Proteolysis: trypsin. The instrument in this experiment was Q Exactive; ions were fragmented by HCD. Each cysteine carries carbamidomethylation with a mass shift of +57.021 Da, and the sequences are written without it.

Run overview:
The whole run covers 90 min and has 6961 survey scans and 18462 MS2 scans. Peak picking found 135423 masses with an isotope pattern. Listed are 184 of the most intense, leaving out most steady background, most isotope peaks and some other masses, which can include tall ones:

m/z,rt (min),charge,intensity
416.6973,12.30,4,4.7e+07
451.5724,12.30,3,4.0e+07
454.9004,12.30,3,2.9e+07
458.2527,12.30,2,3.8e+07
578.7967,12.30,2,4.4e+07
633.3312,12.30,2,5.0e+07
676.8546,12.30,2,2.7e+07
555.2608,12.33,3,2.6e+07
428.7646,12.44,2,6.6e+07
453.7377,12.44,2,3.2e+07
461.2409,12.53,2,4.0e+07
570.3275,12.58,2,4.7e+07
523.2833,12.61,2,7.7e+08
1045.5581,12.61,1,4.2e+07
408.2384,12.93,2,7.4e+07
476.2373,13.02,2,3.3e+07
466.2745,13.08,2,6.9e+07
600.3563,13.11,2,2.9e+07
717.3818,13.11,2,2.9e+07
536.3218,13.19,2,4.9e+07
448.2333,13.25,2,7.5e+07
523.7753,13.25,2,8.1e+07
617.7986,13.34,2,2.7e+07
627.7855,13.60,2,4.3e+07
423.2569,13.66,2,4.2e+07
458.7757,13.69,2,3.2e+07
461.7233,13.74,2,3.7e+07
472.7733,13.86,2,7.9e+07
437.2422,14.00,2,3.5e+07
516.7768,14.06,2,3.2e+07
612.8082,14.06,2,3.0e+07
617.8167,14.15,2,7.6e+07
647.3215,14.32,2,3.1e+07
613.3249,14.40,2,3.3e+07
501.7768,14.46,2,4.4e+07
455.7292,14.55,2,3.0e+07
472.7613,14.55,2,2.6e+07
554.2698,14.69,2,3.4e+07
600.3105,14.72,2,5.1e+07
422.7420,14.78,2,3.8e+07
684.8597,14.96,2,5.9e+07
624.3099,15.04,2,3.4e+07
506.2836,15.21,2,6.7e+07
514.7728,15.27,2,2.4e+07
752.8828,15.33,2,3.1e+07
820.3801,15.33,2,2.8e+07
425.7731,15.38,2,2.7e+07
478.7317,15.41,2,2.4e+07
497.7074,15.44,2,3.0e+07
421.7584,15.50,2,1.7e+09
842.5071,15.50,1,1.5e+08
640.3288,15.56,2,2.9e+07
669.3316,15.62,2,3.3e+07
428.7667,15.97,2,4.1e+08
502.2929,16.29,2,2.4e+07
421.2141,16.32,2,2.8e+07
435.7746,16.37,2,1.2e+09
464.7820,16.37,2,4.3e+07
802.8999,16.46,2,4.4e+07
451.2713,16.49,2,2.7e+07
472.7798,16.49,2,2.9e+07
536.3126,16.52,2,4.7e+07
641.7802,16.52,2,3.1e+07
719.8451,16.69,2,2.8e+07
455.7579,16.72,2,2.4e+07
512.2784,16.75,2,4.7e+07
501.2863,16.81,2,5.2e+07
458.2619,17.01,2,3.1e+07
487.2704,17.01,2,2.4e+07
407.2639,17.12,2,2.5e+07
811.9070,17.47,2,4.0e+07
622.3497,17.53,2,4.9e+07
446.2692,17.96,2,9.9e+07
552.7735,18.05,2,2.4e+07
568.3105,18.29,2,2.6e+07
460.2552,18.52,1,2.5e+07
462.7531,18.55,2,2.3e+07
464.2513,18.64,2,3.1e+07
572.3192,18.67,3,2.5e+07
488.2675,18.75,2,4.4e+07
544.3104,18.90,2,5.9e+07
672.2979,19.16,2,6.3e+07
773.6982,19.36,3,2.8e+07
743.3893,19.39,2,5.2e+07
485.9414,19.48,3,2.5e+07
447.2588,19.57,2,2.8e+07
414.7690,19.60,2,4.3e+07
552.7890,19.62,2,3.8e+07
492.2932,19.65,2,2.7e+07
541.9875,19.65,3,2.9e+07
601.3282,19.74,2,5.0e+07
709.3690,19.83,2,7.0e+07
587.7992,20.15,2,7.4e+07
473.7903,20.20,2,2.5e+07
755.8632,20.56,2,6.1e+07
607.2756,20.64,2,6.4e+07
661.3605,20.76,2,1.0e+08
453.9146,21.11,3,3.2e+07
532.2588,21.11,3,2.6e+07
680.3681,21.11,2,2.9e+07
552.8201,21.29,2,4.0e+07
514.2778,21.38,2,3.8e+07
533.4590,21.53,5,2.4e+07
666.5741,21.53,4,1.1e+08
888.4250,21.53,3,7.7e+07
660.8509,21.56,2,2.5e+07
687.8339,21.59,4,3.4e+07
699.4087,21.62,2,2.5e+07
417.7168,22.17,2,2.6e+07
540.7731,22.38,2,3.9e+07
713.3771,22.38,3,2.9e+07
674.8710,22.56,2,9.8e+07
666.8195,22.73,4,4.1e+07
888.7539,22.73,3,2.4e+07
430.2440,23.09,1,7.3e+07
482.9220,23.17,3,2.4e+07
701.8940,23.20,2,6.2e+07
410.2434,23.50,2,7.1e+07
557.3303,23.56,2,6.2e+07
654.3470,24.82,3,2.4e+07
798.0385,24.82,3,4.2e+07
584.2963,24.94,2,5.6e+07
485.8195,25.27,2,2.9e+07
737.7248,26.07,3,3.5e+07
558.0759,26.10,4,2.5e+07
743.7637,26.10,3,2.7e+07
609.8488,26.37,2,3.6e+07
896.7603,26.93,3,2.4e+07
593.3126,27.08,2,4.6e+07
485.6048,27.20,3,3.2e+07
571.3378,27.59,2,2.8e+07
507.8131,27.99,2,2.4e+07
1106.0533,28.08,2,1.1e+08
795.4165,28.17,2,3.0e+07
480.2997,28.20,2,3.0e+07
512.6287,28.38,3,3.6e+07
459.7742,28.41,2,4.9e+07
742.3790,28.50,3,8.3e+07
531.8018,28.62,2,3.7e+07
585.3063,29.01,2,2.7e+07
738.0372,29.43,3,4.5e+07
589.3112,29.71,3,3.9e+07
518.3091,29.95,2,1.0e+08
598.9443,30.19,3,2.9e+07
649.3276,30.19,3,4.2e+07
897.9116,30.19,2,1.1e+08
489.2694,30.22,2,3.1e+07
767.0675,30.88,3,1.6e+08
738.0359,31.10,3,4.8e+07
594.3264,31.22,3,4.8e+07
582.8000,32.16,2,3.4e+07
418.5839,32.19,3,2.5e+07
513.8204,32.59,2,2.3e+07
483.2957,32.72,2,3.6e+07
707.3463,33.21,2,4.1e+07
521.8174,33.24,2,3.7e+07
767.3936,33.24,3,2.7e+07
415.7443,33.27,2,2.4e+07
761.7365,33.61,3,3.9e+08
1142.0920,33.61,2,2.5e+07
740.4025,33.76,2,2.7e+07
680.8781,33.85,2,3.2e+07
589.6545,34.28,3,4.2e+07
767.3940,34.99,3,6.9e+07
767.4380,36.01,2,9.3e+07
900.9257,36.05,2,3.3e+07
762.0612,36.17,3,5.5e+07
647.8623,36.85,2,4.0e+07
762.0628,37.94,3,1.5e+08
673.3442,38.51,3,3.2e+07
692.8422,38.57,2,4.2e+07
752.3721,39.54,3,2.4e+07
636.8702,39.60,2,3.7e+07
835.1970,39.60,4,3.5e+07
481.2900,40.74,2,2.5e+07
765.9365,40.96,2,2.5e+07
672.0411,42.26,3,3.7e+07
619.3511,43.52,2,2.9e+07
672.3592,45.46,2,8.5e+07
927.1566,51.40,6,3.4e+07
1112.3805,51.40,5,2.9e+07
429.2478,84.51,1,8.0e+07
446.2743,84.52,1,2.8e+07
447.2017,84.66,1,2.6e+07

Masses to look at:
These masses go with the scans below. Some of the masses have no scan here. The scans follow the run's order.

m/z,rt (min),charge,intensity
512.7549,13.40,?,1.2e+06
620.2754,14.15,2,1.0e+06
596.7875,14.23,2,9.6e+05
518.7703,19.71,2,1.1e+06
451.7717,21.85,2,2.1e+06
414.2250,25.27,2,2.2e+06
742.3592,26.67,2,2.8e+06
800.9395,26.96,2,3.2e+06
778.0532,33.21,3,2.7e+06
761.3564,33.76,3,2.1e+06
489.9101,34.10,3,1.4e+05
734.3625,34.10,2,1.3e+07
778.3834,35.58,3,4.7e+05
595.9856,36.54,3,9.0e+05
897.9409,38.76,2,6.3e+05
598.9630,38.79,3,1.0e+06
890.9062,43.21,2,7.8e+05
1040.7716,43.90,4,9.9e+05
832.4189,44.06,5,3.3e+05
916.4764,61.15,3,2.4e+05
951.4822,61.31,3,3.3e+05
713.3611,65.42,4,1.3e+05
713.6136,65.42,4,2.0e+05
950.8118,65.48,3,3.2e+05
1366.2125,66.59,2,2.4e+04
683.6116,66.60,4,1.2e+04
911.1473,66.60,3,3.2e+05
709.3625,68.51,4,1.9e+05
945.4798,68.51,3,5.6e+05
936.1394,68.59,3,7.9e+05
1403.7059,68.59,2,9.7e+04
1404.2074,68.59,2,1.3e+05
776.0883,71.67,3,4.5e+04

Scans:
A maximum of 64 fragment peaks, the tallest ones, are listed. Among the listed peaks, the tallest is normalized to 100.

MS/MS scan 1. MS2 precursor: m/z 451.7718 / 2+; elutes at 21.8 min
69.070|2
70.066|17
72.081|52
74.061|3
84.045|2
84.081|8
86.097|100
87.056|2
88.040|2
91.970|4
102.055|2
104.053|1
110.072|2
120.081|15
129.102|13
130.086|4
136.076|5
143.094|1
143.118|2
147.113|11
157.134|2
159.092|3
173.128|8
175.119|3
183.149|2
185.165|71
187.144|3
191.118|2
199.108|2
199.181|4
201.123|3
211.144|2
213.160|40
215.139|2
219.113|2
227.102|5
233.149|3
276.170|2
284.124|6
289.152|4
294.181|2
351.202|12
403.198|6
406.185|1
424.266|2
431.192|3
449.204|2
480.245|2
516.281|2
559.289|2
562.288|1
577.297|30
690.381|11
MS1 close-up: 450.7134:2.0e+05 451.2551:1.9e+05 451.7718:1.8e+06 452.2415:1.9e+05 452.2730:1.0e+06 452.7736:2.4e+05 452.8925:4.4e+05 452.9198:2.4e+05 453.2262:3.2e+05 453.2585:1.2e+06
Putative IDs:
1. VIIPEGFK - 99%
Annotated peaks: 70.066 = P immonium; 72.081 = V immonium; 84.045 = E-H2O immonium; 84.081 = K-NH3 immonium; 86.097 = L/I immonium; 102.055 = E immonium; 120.081 = F immonium; 129.102 = y1-H2O; 130.086 = y1-NH3; 147.113 = y1; 183.149 = internal-IP-CO; 185.165 = a2; 199.108 = internal-PE-CO; 211.144 = internal-IP; 213.160 = b2; 227.102 = internal-PE; 276.170 = y2-H2O; 284.124 = internal-PEG; 289.152 = y5^2; 294.181 = y2; 351.202 = y3; 431.192 = internal-PEGF; 480.245 = y4; 559.289 = y5-H2O; 577.297 = y5; 690.381 = y6

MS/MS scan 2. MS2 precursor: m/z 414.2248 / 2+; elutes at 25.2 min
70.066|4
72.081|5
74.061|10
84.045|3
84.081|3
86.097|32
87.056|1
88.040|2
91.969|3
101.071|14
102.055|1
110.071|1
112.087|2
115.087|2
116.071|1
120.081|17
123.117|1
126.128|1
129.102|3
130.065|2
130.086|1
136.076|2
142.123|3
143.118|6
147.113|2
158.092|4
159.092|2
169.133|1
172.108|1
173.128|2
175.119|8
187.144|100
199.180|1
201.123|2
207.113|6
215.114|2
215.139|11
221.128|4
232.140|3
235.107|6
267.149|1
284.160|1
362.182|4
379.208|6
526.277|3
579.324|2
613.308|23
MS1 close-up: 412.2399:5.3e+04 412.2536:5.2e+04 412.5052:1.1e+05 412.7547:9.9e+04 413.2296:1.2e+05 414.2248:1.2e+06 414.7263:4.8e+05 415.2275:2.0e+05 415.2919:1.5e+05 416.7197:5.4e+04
Putative IDs:
1. TLSFFGR - 99%
Annotated peaks: 74.061 = a1; 86.097 = L/I immonium; 112.087 = R-NH3 immonium; 120.081 = F immonium; 158.092 = y1-NH3; 173.128 = internal-LS-CO; 175.119 = y1; 187.144 = a2; 201.123 = internal-LS; 207.113 = internal-SF-CO; 215.114 = y2-NH3; 215.139 = b2; 232.140 = y2; 235.107 = internal-SF; 284.160 = b3-H2O; 362.182 = y3-NH3; 379.208 = y3; 526.277 = y4; 613.308 = y5

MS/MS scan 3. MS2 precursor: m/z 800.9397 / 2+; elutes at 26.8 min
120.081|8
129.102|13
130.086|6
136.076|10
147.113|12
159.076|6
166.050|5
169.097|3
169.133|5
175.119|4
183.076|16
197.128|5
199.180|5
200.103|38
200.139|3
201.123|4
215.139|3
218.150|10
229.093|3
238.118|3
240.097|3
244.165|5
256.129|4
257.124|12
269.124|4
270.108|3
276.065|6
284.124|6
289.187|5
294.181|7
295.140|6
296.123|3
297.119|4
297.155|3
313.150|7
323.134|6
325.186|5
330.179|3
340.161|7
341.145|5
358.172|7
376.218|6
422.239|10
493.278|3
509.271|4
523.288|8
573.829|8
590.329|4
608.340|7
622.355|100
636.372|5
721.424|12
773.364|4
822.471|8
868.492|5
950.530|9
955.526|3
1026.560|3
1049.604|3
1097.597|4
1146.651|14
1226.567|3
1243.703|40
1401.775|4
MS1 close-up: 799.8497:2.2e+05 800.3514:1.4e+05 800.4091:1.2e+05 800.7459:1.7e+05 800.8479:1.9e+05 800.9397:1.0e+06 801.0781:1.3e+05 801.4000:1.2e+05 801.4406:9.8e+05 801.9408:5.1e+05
Putative IDs:
1. AQGTPPVQSVIFSAAK - 99%
Annotated peaks: 120.081 = F immonium; 129.102 = y1-H2O; 130.086 = y1-NH3; 147.113 = y1; 159.076 = internal-GT; 169.133 = internal-PV-CO; 183.076 = b2-NH3; 197.128 = internal-PV; 200.103 = b2; 200.139 = y2-H2O; 201.123 = y2-NH3; 218.150 = y2; 238.118 = internal-GTP-H2O; 240.097 = b3-NH3; 256.129 = internal-GTP; 257.124 = b3; 289.187 = y3; 294.181 = internal-PPV; 325.186 = internal-PVQ; 330.179 = a4; 340.161 = b4-H2O; 341.145 = b4-NH3; 358.172 = b4; 376.218 = y4; 422.239 = internal-PPVQ; 509.271 = internal-PPVQS; 523.288 = y5; 573.829 = y11^2; 608.340 = internal-PPVQSV; 622.355 = y12^2; 636.372 = y6; 822.471 = y8; 950.530 = y9; 1049.604 = y10; 1146.651 = y11; 1243.703 = y12; 1401.775 = y14

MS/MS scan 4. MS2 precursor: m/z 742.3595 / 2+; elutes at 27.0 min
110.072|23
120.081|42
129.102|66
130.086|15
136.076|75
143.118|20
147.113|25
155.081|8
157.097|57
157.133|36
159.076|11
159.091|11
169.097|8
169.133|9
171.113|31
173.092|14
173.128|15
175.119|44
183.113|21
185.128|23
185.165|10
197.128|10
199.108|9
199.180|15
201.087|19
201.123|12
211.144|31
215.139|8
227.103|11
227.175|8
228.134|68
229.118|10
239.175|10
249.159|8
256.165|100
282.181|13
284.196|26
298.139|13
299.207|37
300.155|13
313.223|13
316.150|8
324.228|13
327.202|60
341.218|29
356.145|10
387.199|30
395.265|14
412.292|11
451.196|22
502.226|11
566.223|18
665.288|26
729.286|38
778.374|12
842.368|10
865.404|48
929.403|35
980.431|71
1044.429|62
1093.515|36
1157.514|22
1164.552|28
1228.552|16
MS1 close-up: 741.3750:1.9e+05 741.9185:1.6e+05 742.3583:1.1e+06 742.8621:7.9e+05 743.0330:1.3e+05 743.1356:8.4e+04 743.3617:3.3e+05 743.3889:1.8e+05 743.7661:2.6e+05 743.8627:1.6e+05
Putative IDs:
1. VGVAIDSLYDM[+15.9949]ER - 99%
Annotated peaks: 129.102 = a2; 136.076 = Y immonium; 157.097 = b2; 175.119 = y1; 228.134 = internal-GVA; 256.165 = b3; 284.196 = internal-VAI; 298.139 = internal-IDS-H2O; 299.207 = a4; 300.155 = internal-AID; 316.150 = internal-IDS; 327.202 = b4; 341.218 = internal-GVAI; 387.199 = y3-CH4SO; 451.196 = y3; 502.226 = y4-CH4SO; 566.223 = y4; 665.288 = y5-CH4SO; 729.286 = y5; 778.374 = y6-CH4SO; 842.368 = y6; 865.404 = y7-CH4SO; 929.403 = y7; 980.431 = y8-CH4SO; 1044.429 = y8; 1093.515 = y9-CH4SO; 1157.514 = y9; 1164.552 = y10-CH4SO; 1228.552 = y10

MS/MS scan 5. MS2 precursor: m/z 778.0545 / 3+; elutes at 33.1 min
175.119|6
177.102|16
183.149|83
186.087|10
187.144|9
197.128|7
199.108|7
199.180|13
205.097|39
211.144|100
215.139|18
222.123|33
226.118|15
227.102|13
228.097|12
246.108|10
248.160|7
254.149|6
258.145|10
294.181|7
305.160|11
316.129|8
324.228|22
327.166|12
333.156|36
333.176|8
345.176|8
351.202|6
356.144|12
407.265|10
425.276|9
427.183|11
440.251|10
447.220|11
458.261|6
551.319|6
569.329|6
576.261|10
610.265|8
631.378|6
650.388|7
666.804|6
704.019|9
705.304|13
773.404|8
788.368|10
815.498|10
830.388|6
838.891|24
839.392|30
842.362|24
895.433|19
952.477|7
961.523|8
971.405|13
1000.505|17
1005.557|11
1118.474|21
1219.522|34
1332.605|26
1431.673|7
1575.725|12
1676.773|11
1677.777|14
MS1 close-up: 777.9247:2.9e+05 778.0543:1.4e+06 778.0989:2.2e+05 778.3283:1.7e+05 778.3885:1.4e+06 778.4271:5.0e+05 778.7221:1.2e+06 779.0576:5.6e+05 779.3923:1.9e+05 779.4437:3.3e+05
Putative IDs:
1. FGQPLITGSVLTFEHEENGEK - 99%
Annotated peaks: 177.102 = a2; 183.149 = internal-PL-CO; 186.087 = internal-GQ; 187.144 = internal-IT-CO; 197.128 = internal-IT-H2O; 205.097 = b2; 211.144 = internal-PL; 215.139 = internal-IT; 226.118 = internal-QP; 228.097 = internal-TGS-H2O; 246.108 = internal-TGS; 258.145 = y2-H2O; 305.160 = a3; 316.129 = b3-NH3; 324.228 = internal-PLI; 333.156 = b3; 333.176 = y3; 345.176 = internal-TGSV; 425.276 = internal-PLIT; 447.220 = y4; 569.329 = internal-PLITGS; 576.261 = y5; 610.265 = y10^2; 666.804 = y11^2; 705.304 = y6; 788.368 = y14^2; 838.891 = y15^2; 839.392 = y15^2 M+1; 842.362 = y7; 895.433 = y16^2; 971.405 = y8; 1118.474 = y9; 1219.522 = y10; 1332.605 = y11; 1431.673 = y12; 1575.725 = y14; 1676.773 = y15; 1677.777 = y15 M+1

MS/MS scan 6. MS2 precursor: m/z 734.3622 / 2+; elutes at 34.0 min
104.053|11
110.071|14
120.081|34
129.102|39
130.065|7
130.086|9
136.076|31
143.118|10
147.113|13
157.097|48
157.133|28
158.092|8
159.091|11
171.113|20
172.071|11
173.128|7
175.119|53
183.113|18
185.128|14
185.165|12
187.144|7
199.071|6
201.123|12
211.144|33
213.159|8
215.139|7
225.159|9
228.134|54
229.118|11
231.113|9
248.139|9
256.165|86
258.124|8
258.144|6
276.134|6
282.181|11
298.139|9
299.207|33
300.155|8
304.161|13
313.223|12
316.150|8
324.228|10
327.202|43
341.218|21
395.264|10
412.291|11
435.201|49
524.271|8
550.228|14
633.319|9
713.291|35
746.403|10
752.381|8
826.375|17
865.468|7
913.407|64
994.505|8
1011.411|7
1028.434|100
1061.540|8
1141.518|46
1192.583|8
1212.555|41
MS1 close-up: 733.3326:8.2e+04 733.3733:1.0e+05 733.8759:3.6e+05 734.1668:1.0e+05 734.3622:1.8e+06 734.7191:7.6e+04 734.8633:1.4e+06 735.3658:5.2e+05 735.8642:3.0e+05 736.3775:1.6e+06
Compared with scan 4, the neutral mass is about 15.99 Da lighter. Shared peaks include scan 4's b2, b3, b4 and y1. Shifted by that mass: that scan's y3 to 435.201, y4 to 550.228, y5 to 713.291, y6 to 826.375, y7 to 913.407.
Putative IDs:
1. VGVAIDSLYDMER - 99%
Annotated peaks: 104.053 = M immonium; 129.102 = a2; 136.076 = Y immonium; 143.118 = internal-VA-CO; 157.097 = b2; 157.133 = internal-AI-CO; 158.092 = y1-NH3; 171.113 = internal-VA; 173.128 = internal-SL-CO; 175.119 = y1; 183.113 = internal-SL-H2O; 185.128 = internal-AI; 201.123 = internal-SL; 228.134 = internal-GVA; 229.118 = internal-ID; 256.165 = b3; 298.139 = internal-IDS-H2O; 299.207 = a4; 300.155 = internal-AID; 304.161 = y2; 316.150 = internal-IDS; 327.202 = b4; 341.218 = internal-GVAI; 435.201 = y3; 550.228 = y4; 713.291 = y5; 826.375 = y6; 913.407 = y7; 1011.411 = y8-NH3; 1028.434 = y8; 1141.518 = y9; 1212.555 = y10

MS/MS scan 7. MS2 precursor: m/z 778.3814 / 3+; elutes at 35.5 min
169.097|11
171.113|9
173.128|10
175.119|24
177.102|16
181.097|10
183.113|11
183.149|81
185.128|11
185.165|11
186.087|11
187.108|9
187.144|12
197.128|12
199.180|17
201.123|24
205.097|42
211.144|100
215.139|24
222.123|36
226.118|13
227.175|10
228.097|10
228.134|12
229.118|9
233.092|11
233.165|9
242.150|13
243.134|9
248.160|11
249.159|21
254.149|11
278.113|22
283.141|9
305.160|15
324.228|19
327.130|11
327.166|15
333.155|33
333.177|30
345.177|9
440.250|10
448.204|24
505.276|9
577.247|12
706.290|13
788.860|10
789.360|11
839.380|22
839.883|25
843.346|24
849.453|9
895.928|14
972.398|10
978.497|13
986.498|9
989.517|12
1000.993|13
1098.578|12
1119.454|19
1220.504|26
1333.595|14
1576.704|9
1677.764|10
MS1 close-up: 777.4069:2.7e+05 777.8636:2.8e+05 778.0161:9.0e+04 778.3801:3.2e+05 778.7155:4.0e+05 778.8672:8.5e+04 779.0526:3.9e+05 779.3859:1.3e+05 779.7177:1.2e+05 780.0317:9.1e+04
Against scan 5, the neutral mass is about 0.98 Da heavier. The peaks in common include scan 5's b2, b3 and y3. Shifted by that mass: scan 5's y4 to 448.204, y5 to 577.247, y6 to 706.290, y7 to 843.346, y8 to 972.398.
Putative IDs:
1. FGQPLITGSVLTFEHEEN[+0.9840]GEK - 99%
Annotated peaks: 177.102 = a2; 205.097 = b2; 283.141 = internal-GQP; 305.160 = a3; 324.228 = internal-PLI; 333.155 = b3; 333.177 = y3; 345.177 = internal-TGSV; 448.204 = y4; 577.247 = y5; 706.290 = y6; 788.860 = y14^2; 789.360 = y14^2 M+1; 839.380 = y15^2; 839.883 = y15^2 M+1; 843.346 = y7; 895.928 = y16^2; 972.398 = y8; 1000.993 = b18^2; 1119.454 = y9; 1220.504 = y10; 1333.595 = y11; 1576.704 = y14; 1677.764 = y15

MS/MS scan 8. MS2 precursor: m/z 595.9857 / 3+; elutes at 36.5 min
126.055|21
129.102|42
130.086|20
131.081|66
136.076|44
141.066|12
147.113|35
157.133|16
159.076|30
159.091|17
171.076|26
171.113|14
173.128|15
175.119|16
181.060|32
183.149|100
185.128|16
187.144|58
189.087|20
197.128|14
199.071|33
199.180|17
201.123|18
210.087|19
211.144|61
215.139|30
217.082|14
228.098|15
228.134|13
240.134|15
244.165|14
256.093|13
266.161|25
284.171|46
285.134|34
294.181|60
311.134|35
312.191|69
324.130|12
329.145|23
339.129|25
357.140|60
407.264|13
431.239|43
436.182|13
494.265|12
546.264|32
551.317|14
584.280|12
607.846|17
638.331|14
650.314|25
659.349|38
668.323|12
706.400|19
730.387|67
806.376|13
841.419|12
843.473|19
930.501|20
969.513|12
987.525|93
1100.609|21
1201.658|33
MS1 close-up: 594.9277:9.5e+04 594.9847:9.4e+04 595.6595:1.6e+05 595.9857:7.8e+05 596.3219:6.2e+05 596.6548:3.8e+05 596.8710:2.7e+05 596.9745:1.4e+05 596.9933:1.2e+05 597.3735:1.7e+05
Putative IDs:
1. ESGTPLTIGSLALDFHK - 99%
Annotated peaks: 129.102 = y1-H2O; 130.086 = y1-NH3; 147.113 = y1; 189.087 = a2; 199.071 = b2-H2O; 217.082 = b2; 256.093 = b3-H2O; 266.161 = y2-H2O; 284.171 = y2; 294.181 = internal-TPL-H2O; 312.191 = internal-TPL; 357.140 = b4-H2O; 431.239 = y3; 494.265 = y9^2; 546.264 = y4; 659.349 = y5; 668.323 = b7-H2O; 706.400 = y13^2; 730.387 = y6; 843.473 = y7; 930.501 = y8; 969.513 = y9-H2O; 987.525 = y9; 1100.609 = y10; 1201.658 = y11

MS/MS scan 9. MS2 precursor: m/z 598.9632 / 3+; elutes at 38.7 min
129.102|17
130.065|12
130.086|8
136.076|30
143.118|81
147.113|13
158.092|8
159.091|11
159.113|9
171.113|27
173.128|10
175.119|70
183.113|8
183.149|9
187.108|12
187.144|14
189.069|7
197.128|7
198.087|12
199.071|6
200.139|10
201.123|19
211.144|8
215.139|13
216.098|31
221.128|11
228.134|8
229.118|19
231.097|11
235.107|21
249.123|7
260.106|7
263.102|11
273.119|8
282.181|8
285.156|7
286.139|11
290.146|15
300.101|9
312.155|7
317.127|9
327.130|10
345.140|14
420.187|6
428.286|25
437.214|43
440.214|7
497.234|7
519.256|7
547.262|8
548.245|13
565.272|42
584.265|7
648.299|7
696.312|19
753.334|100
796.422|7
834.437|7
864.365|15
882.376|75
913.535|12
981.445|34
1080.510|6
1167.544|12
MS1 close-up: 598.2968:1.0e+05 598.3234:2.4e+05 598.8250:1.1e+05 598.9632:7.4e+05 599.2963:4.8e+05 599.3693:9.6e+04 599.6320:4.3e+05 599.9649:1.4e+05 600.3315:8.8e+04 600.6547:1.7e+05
Putative IDs:
1. GINTELSVVEGMQFDR - 99%
Annotated peaks: 143.118 = a2; 158.092 = y1-NH3; 159.113 = internal-SV-CO; 171.113 = b2; 173.128 = internal-LS-CO; 175.119 = y1; 183.113 = internal-LS-H2O; 187.108 = internal-SV; 189.069 = internal-GM; 198.087 = internal-NT-H2O; 200.139 = internal-IN-CO; 201.123 = internal-LS; 216.098 = internal-NT; 228.134 = internal-IN; 229.118 = internal-VE; 231.097 = internal-TE; 235.107 = internal-FD-CO; 260.106 = internal-MQ; 263.102 = internal-FD; 273.119 = y2-NH3; 285.156 = b3; 286.139 = internal-VEG; 290.146 = y2; 317.127 = internal-GMQ; 327.130 = internal-NTE-H2O; 345.140 = internal-NTE; 420.187 = y3-NH3; 437.214 = y3; 497.234 = b5-H2O; 547.262 = y4-H2O; 548.245 = y4-NH3; 565.272 = y4; 696.312 = y5; 753.334 = y6; 796.422 = b8-H2O; 864.365 = y7-H2O; 882.376 = y7; 981.445 = y8; 1080.510 = y9; 1167.544 = y10

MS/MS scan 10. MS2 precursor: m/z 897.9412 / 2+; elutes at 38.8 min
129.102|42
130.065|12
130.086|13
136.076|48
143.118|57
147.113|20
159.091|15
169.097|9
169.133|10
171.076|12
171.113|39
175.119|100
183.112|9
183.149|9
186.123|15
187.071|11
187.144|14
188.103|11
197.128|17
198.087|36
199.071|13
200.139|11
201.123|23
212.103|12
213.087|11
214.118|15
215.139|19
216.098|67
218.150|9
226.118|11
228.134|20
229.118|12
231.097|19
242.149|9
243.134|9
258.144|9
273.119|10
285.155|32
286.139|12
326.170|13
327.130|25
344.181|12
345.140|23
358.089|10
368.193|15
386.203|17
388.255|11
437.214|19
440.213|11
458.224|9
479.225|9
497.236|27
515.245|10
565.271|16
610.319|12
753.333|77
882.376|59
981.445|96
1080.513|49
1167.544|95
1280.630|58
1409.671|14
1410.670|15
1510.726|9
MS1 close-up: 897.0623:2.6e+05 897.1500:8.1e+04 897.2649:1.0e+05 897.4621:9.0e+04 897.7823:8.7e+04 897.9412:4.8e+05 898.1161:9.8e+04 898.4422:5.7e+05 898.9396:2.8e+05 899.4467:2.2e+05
The same neutral mass as scan 9, at another charge and at about the same time. Shared peaks include scan 9's y1, y3, y4, y6, y7, y8, y9 and y10.
Putative IDs:
1. GINTELSVVEGMQFDR - 99%
Annotated peaks: 143.118 = a2; 171.113 = b2; 175.119 = y1; 183.112 = internal-LS-H2O; 187.071 = internal-EG; 188.103 = internal-NT-CO; 198.087 = internal-NT-H2O; 200.139 = internal-IN-CO; 201.123 = internal-LS; 213.087 = internal-TE-H2O; 215.139 = internal-EL-CO; 216.098 = internal-NT; 228.134 = internal-IN; 229.118 = internal-VE; 231.097 = internal-TE; 243.134 = internal-EL; 273.119 = y2-NH3; 285.155 = b3; 286.139 = internal-VEG; 326.170 = internal-TEL-H2O; 327.130 = internal-NTE-H2O; 344.181 = internal-TEL; 345.140 = internal-NTE; 368.193 = b4-H2O; 386.203 = b4; 437.214 = y3; 458.224 = internal-INTE; 497.236 = b5-H2O; 515.245 = b5; 565.271 = y4; 610.319 = b6-H2O; 753.333 = y6; 882.376 = y7; 981.445 = y8; 1080.513 = y9; 1167.544 = y10; 1280.630 = y11; 1409.671 = y12; 1410.670 = y12 M+1; 1510.726 = y13

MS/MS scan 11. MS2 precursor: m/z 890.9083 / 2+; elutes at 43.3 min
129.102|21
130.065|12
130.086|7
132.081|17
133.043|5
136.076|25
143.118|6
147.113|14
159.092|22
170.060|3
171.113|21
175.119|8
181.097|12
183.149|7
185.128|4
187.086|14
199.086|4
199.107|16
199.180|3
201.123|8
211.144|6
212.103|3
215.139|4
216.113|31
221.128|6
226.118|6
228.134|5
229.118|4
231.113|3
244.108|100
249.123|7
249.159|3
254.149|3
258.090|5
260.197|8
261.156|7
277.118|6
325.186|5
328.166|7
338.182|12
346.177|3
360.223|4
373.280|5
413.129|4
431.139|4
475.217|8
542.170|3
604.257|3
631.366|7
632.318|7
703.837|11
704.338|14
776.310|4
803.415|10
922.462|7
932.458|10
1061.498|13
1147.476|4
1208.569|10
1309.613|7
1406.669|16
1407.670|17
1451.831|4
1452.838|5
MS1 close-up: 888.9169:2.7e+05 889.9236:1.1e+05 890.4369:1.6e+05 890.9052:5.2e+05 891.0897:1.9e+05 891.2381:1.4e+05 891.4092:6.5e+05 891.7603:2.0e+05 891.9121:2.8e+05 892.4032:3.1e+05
Putative IDs:
1. GWMPTFEEGDEELLK - 98%
Annotated peaks: 129.102 = y1-H2O; 130.086 = y1-NH3; 147.113 = y1; 159.092 = W immonium; 171.113 = internal-PT-CO; 181.097 = internal-PT-H2O; 199.107 = internal-PT; 216.113 = a2; 221.128 = internal-TF-CO; 231.113 = internal-TF-H2O; 244.108 = b2; 249.123 = internal-TF; 260.197 = y2; 277.118 = internal-FE; 328.166 = internal-PTF-H2O; 346.177 = internal-PTF; 373.280 = y3; 431.139 = internal-EEGD; 475.217 = internal-PTFE; 604.257 = internal-PTFEE; 631.366 = y5; 703.837 = y12^2; 704.338 = y12^2 M+1; 803.415 = y7; 932.458 = y8; 1061.498 = y9; 1208.569 = y10; 1309.613 = y11; 1406.669 = y12; 1407.670 = y12 M+1

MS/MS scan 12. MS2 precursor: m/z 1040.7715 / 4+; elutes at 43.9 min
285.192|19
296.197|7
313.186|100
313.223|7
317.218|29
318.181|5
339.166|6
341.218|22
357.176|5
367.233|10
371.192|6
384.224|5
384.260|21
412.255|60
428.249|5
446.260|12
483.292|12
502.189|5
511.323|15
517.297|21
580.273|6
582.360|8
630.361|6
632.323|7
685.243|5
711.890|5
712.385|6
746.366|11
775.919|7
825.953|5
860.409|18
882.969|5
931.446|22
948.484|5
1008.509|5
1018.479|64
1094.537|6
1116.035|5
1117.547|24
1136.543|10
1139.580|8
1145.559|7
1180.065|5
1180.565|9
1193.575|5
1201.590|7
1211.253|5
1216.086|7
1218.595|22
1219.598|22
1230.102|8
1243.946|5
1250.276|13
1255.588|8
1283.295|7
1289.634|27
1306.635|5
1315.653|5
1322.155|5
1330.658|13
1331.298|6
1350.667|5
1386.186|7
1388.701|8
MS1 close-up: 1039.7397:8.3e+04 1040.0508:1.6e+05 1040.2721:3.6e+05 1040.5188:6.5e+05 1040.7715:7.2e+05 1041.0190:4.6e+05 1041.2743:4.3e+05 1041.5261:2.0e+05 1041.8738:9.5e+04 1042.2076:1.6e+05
Putative IDs:
1. AVAAVVAFIKDHAEQVDDN[+0.9840]YDKIEQVATVSANNDAEIGK isolated at M+1 - 55%
2. AVAAVVAFIKDHAEQVDDNYDKIEQVATVSANNDAEIGK isolated at M+2 - 20%
3. AVAAVVAFIKDHAEQVDDNYDKIEQ[+0.9840]VATVSANNDAEIGK isolated at M+1 - 10%
Annotated peaks for the first candidate: 285.192 = a4; 313.186 = b4; 317.218 = y3; 318.181 = internal-VAF; 339.166 = internal-EQV-H2O; 341.218 = internal-VAAV; 357.176 = internal-EQV; 371.192 = internal-IEQ; 384.260 = a5; 412.255 = b5; 428.249 = y4-H2O; 446.260 = y4; 511.323 = b6; 517.297 = y5; 582.360 = b7; 632.323 = y6; 711.890 = b14^2; 746.366 = y7; 775.919 = b15^2; 860.409 = y8; 882.969 = b17^2; 931.446 = y9; 1018.479 = y10; 1117.547 = y11; 1218.595 = y12; 1219.598 = y12 M+1; 1255.588 = y23^2; 1289.634 = y13; 1306.635 = y36^3; 1322.155 = b24^2; 1386.186 = b25^2; 1388.701 = y14

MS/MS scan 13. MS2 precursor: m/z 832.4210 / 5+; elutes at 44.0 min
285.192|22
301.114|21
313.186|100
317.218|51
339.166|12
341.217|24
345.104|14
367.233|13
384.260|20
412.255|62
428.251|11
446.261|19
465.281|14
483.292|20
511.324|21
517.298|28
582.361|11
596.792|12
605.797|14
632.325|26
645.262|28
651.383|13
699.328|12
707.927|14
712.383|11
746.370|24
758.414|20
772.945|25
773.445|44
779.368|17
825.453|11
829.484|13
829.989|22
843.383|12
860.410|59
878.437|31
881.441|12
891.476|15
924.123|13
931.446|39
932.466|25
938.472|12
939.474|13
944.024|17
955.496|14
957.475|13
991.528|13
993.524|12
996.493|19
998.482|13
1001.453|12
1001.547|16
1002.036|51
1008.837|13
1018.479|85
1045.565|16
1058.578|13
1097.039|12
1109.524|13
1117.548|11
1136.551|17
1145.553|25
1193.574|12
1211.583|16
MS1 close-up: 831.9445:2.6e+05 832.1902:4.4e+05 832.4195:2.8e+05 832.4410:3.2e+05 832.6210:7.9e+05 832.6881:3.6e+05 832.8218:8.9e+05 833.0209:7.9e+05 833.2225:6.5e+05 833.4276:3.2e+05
Putative IDs:
1. AVAAVVAFIKDHAEQVDDNYDKIEQVATVSANNDAEIGK - 90%
Annotated peaks: 285.192 = a4; 301.114 = internal-NDA; 313.186 = b4; 317.218 = y3; 341.217 = internal-VAAV; 345.104 = internal-DDN; 384.260 = a5; 412.255 = b5; 428.251 = y4-H2O; 446.261 = y4; 511.324 = b6; 517.298 = y5; 582.361 = b7; 632.325 = y6; 746.370 = y7; 825.453 = b16^2; 843.383 = y8-NH3; 860.410 = y8; 881.441 = b24^3; 924.123 = b25^3; 931.446 = y9; 1001.453 = y10-NH3; 1018.479 = y10; 1117.548 = y11; 1136.551 = b21^2

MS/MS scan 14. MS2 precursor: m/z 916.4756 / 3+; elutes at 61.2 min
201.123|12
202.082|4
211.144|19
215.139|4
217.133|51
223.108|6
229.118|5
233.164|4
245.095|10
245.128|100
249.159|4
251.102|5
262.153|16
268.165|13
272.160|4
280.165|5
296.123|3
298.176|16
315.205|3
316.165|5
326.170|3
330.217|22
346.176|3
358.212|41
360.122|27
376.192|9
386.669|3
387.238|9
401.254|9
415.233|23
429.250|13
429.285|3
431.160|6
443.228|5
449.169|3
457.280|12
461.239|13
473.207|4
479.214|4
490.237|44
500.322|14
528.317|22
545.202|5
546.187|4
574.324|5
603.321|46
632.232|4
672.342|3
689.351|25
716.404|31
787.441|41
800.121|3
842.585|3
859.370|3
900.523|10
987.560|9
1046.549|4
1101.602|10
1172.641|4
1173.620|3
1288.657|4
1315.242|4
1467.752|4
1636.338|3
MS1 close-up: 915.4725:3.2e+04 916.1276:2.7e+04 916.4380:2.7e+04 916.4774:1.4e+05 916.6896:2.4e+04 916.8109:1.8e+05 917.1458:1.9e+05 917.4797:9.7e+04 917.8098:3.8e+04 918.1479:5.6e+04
Putative IDs:
1. VAPFIPLSYLDPM[+15.9949]DANSLALINNSR - 99%
Annotated peaks: 201.123 = internal-LS; 202.082 = internal-NS; 211.144 = internal-IP; 223.108 = internal-SY-CO; 229.118 = internal-LD; 245.095 = internal-PM[+15.9949]; 245.128 = y2-NH3; 251.102 = internal-SY; 262.153 = y2; 268.165 = b3; 272.160 = internal-SLA; 280.165 = internal-PLS-H2O; 298.176 = internal-PLS; 316.165 = internal-APF; 326.170 = internal-LDP; 358.212 = internal-PFI; 360.122 = internal-DPM[+15.9949]; 376.192 = y3; 387.238 = a4; 415.233 = b4; 429.250 = internal-APFI; 431.160 = internal-PM[+15.9949]DA; 461.239 = internal-PLSY; 473.207 = y4-NH3; 479.214 = internal-SYLD; 490.237 = y4; 500.322 = a5; 528.317 = b5; 545.202 = internal-PM[+15.9949]DAN; 574.324 = internal-PLSYL; 603.321 = y5; 632.232 = internal-PM[+15.9949]DANS; 689.351 = internal-PLSYLD; 716.404 = y6; 787.441 = y7; 900.523 = y8; 987.560 = y9; 1101.602 = y10; 1172.641 = y11; 1467.752 = y14-CH4SO

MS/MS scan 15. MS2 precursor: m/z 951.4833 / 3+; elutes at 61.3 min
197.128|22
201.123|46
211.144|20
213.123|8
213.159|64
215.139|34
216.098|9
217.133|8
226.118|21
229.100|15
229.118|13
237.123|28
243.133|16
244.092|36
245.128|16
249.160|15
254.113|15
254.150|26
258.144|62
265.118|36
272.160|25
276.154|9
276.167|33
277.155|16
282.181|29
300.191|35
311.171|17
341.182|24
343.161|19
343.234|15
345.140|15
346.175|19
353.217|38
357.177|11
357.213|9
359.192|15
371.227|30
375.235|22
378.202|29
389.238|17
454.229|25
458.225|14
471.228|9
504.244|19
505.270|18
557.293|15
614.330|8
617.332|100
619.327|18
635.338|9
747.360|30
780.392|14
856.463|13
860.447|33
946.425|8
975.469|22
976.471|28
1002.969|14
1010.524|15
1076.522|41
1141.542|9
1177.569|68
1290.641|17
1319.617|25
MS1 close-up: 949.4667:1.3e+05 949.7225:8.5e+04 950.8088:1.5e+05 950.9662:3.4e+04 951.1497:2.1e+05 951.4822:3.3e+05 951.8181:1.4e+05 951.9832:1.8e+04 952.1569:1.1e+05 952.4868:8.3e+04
Putative IDs:
1. VISAVTYIISM[+15.9949]FEDDKELYPMIEK isolated at M+2 - 90%
Annotated peaks: 213.159 = b2; 254.150 = internal-ISA-H2O; 258.144 = y2-H2O; 272.160 = internal-ISA; 276.154 = y2; 282.181 = b3-H2O; 300.191 = b3; 343.234 = a4; 353.217 = b4-H2O; 359.192 = internal-SAVT; 371.227 = b4; 378.202 = internal-TYI; 389.238 = y3; 471.228 = internal-PMIE; 617.332 = y5; 780.392 = y6; 1319.617 = y22^2

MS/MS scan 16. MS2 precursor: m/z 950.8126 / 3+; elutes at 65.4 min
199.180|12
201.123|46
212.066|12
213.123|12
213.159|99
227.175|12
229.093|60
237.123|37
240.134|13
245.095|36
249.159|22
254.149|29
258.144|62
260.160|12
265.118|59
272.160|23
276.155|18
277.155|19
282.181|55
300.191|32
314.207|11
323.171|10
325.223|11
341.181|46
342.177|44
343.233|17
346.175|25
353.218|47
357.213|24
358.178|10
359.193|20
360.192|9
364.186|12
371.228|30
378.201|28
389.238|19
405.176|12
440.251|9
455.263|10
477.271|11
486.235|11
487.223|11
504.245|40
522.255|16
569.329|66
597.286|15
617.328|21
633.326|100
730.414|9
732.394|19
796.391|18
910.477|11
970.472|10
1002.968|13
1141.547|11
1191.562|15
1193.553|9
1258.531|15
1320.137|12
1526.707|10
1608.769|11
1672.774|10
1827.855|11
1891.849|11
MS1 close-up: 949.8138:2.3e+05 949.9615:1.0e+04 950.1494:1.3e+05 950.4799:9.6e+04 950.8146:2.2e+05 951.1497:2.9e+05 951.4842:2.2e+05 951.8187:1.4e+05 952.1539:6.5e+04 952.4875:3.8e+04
Putative IDs:
1. VISAVTYIISMFEDDKELYPM[+15.9949]IEK - 90%
Annotated peaks: 213.159 = b2; 254.149 = internal-ISA-H2O; 258.144 = y2-H2O; 272.160 = internal-ISA; 276.155 = y2; 282.181 = b3-H2O; 300.191 = b3; 314.207 = internal-IIS; 343.233 = a4; 346.175 = internal-VTY-H2O; 353.218 = b4-H2O; 358.178 = internal-PM[+15.9949]I; 359.193 = internal-SAVT; 360.192 = internal-TYI-H2O; 364.186 = internal-VTY; 371.228 = b4; 378.201 = internal-TYI; 389.238 = y3; 477.271 = internal-VTYI; 487.223 = internal-PM[+15.9949]IE; 569.329 = y5-CH4SO; 633.326 = y5; 732.394 = y6-CH4SO; 796.391 = y6; 1608.769 = y13-CH4SO; 1672.774 = y13

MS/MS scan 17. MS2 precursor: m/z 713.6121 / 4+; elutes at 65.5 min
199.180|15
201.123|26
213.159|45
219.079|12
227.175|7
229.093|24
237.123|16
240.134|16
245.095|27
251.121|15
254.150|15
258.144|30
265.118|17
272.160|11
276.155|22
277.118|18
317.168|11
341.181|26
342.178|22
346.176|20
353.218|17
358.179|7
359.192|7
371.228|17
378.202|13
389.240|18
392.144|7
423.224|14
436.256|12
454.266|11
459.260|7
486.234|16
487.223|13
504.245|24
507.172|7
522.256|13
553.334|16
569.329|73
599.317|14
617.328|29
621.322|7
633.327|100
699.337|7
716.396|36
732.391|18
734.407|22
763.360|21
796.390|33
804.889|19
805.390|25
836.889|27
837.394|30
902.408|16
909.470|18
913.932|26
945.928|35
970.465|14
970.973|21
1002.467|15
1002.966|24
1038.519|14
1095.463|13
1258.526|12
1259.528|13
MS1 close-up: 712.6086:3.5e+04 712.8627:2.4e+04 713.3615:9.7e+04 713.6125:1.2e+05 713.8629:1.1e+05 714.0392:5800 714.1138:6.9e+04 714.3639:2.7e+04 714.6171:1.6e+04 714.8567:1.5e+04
Putative IDs:
1. VISAVTYIISMFEDDKELYPM[+15.9949]IEK isolated at M+1 - 98%
Annotated peaks: 213.159 = b2; 254.150 = internal-ISA-H2O; 258.144 = y2-H2O; 272.160 = internal-ISA; 276.155 = y2; 317.168 = y5^2; 353.218 = b4-H2O; 358.179 = internal-PM[+15.9949]I; 359.192 = internal-SAVT; 371.228 = b4; 378.202 = internal-TYI; 389.240 = y3; 392.144 = internal-FED; 487.223 = internal-PM[+15.9949]IE; 507.172 = internal-FEDD; 553.334 = b6-H2O; 569.329 = y5-CH4SO; 633.327 = y5; 716.396 = b7-H2O; 732.391 = y6-CH4SO; 734.407 = b7; 763.360 = y12^2; 796.390 = y6; 804.889 = y13-CH4SO^2; 805.390 = y13-CH4SO^2 M+1; 836.889 = y13^2; 837.394 = y13^2 M+1; 902.408 = y14^2; 909.470 = y7; 913.932 = y15-CH4SO^2; 945.928 = y15^2; 970.465 = y16-CH4SO^2; 970.973 = y16-CH4SO^2 M+1; 1002.467 = y16^2; 1002.966 = y16^2 M+1; 1038.519 = y8

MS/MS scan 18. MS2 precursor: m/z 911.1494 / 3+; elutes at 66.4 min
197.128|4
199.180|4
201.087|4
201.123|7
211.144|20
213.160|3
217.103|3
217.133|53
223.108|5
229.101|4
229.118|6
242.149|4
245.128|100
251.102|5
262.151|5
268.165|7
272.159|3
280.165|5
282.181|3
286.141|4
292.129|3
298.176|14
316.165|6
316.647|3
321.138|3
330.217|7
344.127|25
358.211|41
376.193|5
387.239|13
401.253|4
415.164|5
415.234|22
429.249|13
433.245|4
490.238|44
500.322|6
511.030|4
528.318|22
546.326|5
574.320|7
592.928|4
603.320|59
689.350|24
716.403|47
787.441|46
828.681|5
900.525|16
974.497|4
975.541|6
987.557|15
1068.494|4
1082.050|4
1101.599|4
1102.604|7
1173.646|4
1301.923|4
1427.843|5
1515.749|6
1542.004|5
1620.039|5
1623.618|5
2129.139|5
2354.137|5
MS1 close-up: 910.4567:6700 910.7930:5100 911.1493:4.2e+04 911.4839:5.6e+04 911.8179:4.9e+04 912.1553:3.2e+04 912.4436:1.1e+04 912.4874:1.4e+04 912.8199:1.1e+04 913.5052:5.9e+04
Relative to scan 14, the neutral mass is about 15.98 Da lighter. The peaks in common include scan 14's y3, y4, y5, y6, y7, y8, y9 and y10.
Putative IDs:
1. VAPFIPLSYLDPMDANSLALINNSR - 90%
Annotated peaks: 201.123 = internal-LS; 211.144 = internal-IP; 217.133 = internal-PF-CO; 223.108 = internal-SY-CO; 229.101 = internal-PM; 229.118 = internal-LD; 245.128 = internal-PF; 251.102 = internal-SY; 262.151 = y2; 268.165 = b3; 272.159 = internal-SLA; 280.165 = internal-PLS-H2O; 298.176 = internal-PLS; 316.165 = internal-APF; 344.127 = internal-DPM; 358.211 = internal-PFI; 376.193 = y3; 387.239 = a4; 415.164 = internal-PMDA; 415.234 = b4; 429.249 = internal-APFI; 490.238 = y4; 500.322 = a5; 528.318 = b5; 574.320 = internal-PLSYL; 603.320 = y5; 689.350 = internal-PLSYLD; 716.403 = y6; 787.441 = y7; 900.525 = y8; 987.557 = y9; 1101.599 = y10; 1515.749 = y14

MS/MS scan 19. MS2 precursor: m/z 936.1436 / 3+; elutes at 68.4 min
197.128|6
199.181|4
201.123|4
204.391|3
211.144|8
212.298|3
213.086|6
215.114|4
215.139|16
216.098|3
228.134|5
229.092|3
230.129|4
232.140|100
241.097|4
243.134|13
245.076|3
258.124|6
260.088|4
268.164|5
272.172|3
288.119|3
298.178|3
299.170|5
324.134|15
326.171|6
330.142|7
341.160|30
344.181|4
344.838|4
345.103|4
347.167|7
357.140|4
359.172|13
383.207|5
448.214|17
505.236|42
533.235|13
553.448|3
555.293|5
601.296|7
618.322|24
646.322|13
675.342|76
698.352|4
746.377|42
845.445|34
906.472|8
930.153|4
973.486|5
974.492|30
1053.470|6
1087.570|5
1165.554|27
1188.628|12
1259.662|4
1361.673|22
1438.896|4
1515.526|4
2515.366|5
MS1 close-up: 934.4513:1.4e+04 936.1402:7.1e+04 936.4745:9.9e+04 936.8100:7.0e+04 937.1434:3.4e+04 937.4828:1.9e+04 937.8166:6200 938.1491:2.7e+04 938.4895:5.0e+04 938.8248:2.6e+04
Putative IDs:
1. IPSYNALFSGDPVWATLEVAGLGTDGR - 99%
Annotated peaks: 197.128 = internal-PV; 211.144 = b2; 213.086 = internal-DP; 215.114 = y2-NH3; 215.139 = internal-TL; 216.098 = y4-NH3^2; 228.134 = internal-VAG; 230.129 = internal-WA-CO; 232.140 = y2; 243.134 = internal-LE; 258.124 = internal-WA; 260.088 = internal-SGD; 298.178 = b3; 299.170 = internal-NAL; 326.171 = internal-TLE-H2O; 330.142 = y3-NH3; 341.160 = internal-WAT-H2O; 344.181 = internal-TLE; 347.167 = y3; 357.140 = internal-SGDP; 359.172 = internal-WAT; 383.207 = internal-PVW; 448.214 = y4; 505.236 = y5; 533.235 = internal-PSYNA; 555.293 = internal-PVWAT; 601.296 = y6-NH3; 618.322 = y6; 646.322 = b6; 675.342 = y7; 746.377 = y8; 845.445 = y9; 906.472 = b8; 974.492 = y10; 1087.570 = y11; 1165.554 = b11; 1188.628 = y12; 1259.662 = y13; 1361.673 = b13

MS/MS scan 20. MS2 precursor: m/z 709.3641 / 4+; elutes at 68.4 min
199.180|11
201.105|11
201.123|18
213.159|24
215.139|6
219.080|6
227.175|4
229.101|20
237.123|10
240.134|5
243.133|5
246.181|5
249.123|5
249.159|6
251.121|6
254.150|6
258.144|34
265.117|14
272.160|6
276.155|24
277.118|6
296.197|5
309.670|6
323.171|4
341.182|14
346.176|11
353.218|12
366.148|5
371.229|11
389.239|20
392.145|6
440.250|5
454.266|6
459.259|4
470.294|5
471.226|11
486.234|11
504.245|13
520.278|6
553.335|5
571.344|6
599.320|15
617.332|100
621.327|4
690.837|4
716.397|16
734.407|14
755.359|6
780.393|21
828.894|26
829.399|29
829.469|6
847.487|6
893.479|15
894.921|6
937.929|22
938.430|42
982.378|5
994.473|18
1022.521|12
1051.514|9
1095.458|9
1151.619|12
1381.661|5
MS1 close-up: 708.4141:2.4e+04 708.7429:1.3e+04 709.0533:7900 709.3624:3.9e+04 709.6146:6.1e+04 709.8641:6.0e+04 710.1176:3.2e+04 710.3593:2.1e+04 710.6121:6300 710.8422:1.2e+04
Compared with scan 16, this peptide measures about 15.99 Da lighter. The peaks in common include scan 16's b2, b4, y2 and y3. Shifted by that mass: scan 16's y5 to 617.332, y6 to 780.393.
Putative IDs:
1. VISAVTYIISMFEDDKELYPMIEK - 99%
Annotated peaks: 199.180 = internal-II-CO; 201.105 = internal-PM-CO; 201.123 = internal-IS; 213.159 = b2; 215.139 = internal-EL-CO; 219.080 = internal-SM; 227.175 = internal-II; 229.101 = internal-PM; 237.123 = internal-TY-CO; 243.133 = internal-EL; 249.123 = internal-FE-CO; 254.150 = internal-ISA-H2O; 258.144 = y2-H2O; 265.117 = internal-TY; 272.160 = internal-ISA; 276.155 = y2; 277.118 = internal-FE; 353.218 = b4-H2O; 366.148 = internal-SMF; 371.229 = b4; 389.239 = y3; 392.145 = internal-FED; 470.294 = b5; 471.226 = internal-PMIE; 520.278 = y4; 553.335 = b6-H2O; 571.344 = b6; 599.320 = y5-H2O; 617.332 = y5; 690.837 = y11^2; 716.397 = b7-H2O; 734.407 = b7; 755.359 = y12^2; 780.393 = y6; 828.894 = y13^2; 829.399 = y13^2 M+1; 847.487 = b8; 893.479 = y7; 937.929 = y15^2; 938.430 = y15^2 M+1; 994.473 = y16^2; 1022.521 = y8

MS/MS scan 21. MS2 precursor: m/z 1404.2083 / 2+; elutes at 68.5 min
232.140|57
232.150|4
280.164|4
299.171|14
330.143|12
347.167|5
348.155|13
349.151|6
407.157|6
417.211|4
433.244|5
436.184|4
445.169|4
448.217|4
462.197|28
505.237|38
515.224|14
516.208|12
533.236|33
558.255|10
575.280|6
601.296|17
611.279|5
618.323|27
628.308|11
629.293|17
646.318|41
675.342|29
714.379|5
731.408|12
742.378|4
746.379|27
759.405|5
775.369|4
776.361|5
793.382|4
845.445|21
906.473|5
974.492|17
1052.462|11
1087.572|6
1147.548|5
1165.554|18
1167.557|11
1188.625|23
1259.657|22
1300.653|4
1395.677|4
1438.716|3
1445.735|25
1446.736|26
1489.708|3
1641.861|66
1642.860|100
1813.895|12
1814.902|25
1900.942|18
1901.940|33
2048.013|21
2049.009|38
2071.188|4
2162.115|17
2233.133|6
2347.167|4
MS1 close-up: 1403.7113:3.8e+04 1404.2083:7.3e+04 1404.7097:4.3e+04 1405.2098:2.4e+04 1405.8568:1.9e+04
Putative IDs:
1. IPSYNALFSGDPVWATLEVAGLGTDGR isolated at M+1 - 99%
Annotated peaks: 232.140 = y2; 280.164 = b3-H2O; 299.171 = internal-NAL; 330.143 = y3-NH3; 347.167 = y3; 348.155 = internal-PSY; 349.151 = internal-YNA; 407.157 = internal-FSGD; 436.184 = internal-SYNA; 448.217 = y4; 462.197 = internal-PSYN; 505.237 = y5; 533.236 = internal-PSYNA; 558.255 = b5-NH3; 575.280 = b5; 601.296 = y6-NH3; 618.323 = y6; 628.308 = b6-H2O; 629.293 = b6-NH3; 646.318 = b6; 675.342 = y7; 731.408 = a7; 742.378 = b7-NH3; 746.379 = y8; 759.405 = b7; 845.445 = y9; 906.473 = b8; 974.492 = y10; 1087.572 = y11; 1147.548 = b11-H2O; 1165.554 = b11; 1188.625 = y12; 1259.657 = y13; 1445.735 = y14; 1446.736 = y14 M+1; 1641.861 = y16; 1642.860 = y16 M+1; 1813.895 = y18; 1814.902 = b17-H2O; 1900.942 = y19; 1901.940 = y19 M+1; 2048.013 = y20; 2049.009 = y20 M+1

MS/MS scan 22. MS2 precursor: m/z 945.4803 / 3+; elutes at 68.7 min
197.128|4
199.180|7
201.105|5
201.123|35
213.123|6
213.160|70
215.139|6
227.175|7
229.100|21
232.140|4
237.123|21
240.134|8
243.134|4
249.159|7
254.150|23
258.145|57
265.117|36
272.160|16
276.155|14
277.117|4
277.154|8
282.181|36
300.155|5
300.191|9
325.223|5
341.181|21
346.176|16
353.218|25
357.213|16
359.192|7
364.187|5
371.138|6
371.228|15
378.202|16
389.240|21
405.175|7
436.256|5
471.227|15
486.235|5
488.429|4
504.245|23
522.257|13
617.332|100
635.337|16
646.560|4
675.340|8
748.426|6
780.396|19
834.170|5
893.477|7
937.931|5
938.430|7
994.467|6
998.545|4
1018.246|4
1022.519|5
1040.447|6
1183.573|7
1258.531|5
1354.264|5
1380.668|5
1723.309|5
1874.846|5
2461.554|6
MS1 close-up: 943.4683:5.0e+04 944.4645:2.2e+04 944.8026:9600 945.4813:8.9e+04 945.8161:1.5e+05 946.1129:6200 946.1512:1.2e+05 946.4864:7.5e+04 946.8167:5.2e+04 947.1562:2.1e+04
Same neutral mass as scan 20, in a different charge state and at about the same time. Shared peaks include scan 20's y2, y3, y5, y6, y7, y8, y15^2 and y16^2.
Putative IDs:
1. VISAVTYIISMFEDDKELYPMIEK - 99%
Annotated peaks: 199.180 = internal-II-CO; 201.105 = internal-PM-CO; 201.123 = internal-IS; 213.160 = b2; 215.139 = internal-EL-CO; 227.175 = internal-II; 229.100 = internal-PM; 237.123 = internal-TY-CO; 243.134 = internal-EL; 249.159 = internal-YI-CO; 254.150 = internal-ISA-H2O; 258.145 = y2-H2O; 265.117 = internal-TY; 272.160 = internal-ISA; 276.155 = y2; 277.117 = internal-FE; 277.154 = internal-YI; 282.181 = b3-H2O; 300.191 = b3; 346.176 = internal-VTY-H2O; 353.218 = b4-H2O; 359.192 = internal-SAVT; 364.187 = internal-VTY; 371.228 = b4; 378.202 = internal-TYI; 389.240 = y3; 471.227 = internal-PMIE; 617.332 = y5; 780.396 = y6; 893.477 = y7; 937.931 = y15^2; 938.430 = y15^2 M+1; 994.467 = y16^2; 1022.519 = y8; 1380.668 = y11; 1874.846 = y15

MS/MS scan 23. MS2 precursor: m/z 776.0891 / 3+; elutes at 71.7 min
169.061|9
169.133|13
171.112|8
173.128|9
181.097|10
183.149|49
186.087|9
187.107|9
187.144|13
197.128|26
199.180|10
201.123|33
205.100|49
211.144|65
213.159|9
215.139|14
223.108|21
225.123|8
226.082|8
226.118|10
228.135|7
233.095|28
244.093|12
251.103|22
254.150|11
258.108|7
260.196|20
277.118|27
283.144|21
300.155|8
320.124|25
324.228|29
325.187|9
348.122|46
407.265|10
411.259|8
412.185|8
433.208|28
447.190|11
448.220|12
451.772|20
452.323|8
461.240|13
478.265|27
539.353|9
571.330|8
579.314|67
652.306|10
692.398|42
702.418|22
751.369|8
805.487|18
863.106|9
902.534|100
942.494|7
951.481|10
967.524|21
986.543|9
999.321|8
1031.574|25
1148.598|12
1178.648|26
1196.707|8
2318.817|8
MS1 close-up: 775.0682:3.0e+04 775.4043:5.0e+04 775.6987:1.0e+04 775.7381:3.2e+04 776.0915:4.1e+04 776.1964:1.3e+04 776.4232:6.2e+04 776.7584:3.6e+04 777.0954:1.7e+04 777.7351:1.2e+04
Putative IDs: no reliable match

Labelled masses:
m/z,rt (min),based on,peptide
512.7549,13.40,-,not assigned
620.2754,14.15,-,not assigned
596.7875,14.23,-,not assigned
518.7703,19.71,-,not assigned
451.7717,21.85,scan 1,VIIPEGFK
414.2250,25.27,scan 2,TLSFFGR
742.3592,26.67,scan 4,VGVAIDSLYDM[+15.9949]ER
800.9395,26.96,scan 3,AQGTPPVQSVIFSAAK
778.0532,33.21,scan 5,FGQPLITGSVLTFEHEENGEK
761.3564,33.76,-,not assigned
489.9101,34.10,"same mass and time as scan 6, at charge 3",VGVAIDSLYDMER
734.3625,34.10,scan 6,VGVAIDSLYDMER
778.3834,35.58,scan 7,FGQPLITGSVLTFEHEEN[+0.9840]GEK
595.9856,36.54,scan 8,ESGTPLTIGSLALDFHK
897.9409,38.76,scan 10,GINTELSVVEGMQFDR
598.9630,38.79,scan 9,GINTELSVVEGMQFDR
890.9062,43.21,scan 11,GWMPTFEEGDEELLK
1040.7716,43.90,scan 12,AVAAVVAFIKDHAEQVDDN[+0.9840]YDKIEQVATVSANNDAEIGK isolated at M+1 (uncertain)
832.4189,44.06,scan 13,AVAAVVAFIKDHAEQVDDNYDKIEQVATVSANNDAEIGK
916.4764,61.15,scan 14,VAPFIPLSYLDPM[+15.9949]DANSLALINNSR
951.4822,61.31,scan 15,VISAVTYIISM[+15.9949]FEDDKELYPMIEK isolated at M+2
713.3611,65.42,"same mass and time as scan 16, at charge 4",VISAVTYIISMFEDDKELYPM[+15.9949]IEK
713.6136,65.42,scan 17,VISAVTYIISMFEDDKELYPM[+15.9949]IEK isolated at M+1
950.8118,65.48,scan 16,VISAVTYIISMFEDDKELYPM[+15.9949]IEK
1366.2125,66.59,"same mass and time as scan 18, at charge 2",VAPFIPLSYLDPMDANSLALINNSR
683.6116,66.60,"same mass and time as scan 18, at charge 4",VAPFIPLSYLDPMDANSLALINNSR
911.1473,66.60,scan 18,VAPFIPLSYLDPMDANSLALINNSR
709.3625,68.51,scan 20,VISAVTYIISMFEDDKELYPMIEK
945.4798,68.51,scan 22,VISAVTYIISMFEDDKELYPMIEK
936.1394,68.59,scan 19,IPSYNALFSGDPVWATLEVAGLGTDGR
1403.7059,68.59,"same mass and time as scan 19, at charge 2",IPSYNALFSGDPVWATLEVAGLGTDGR
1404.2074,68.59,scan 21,IPSYNALFSGDPVWATLEVAGLGTDGR isolated at M+1
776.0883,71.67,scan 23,not assigned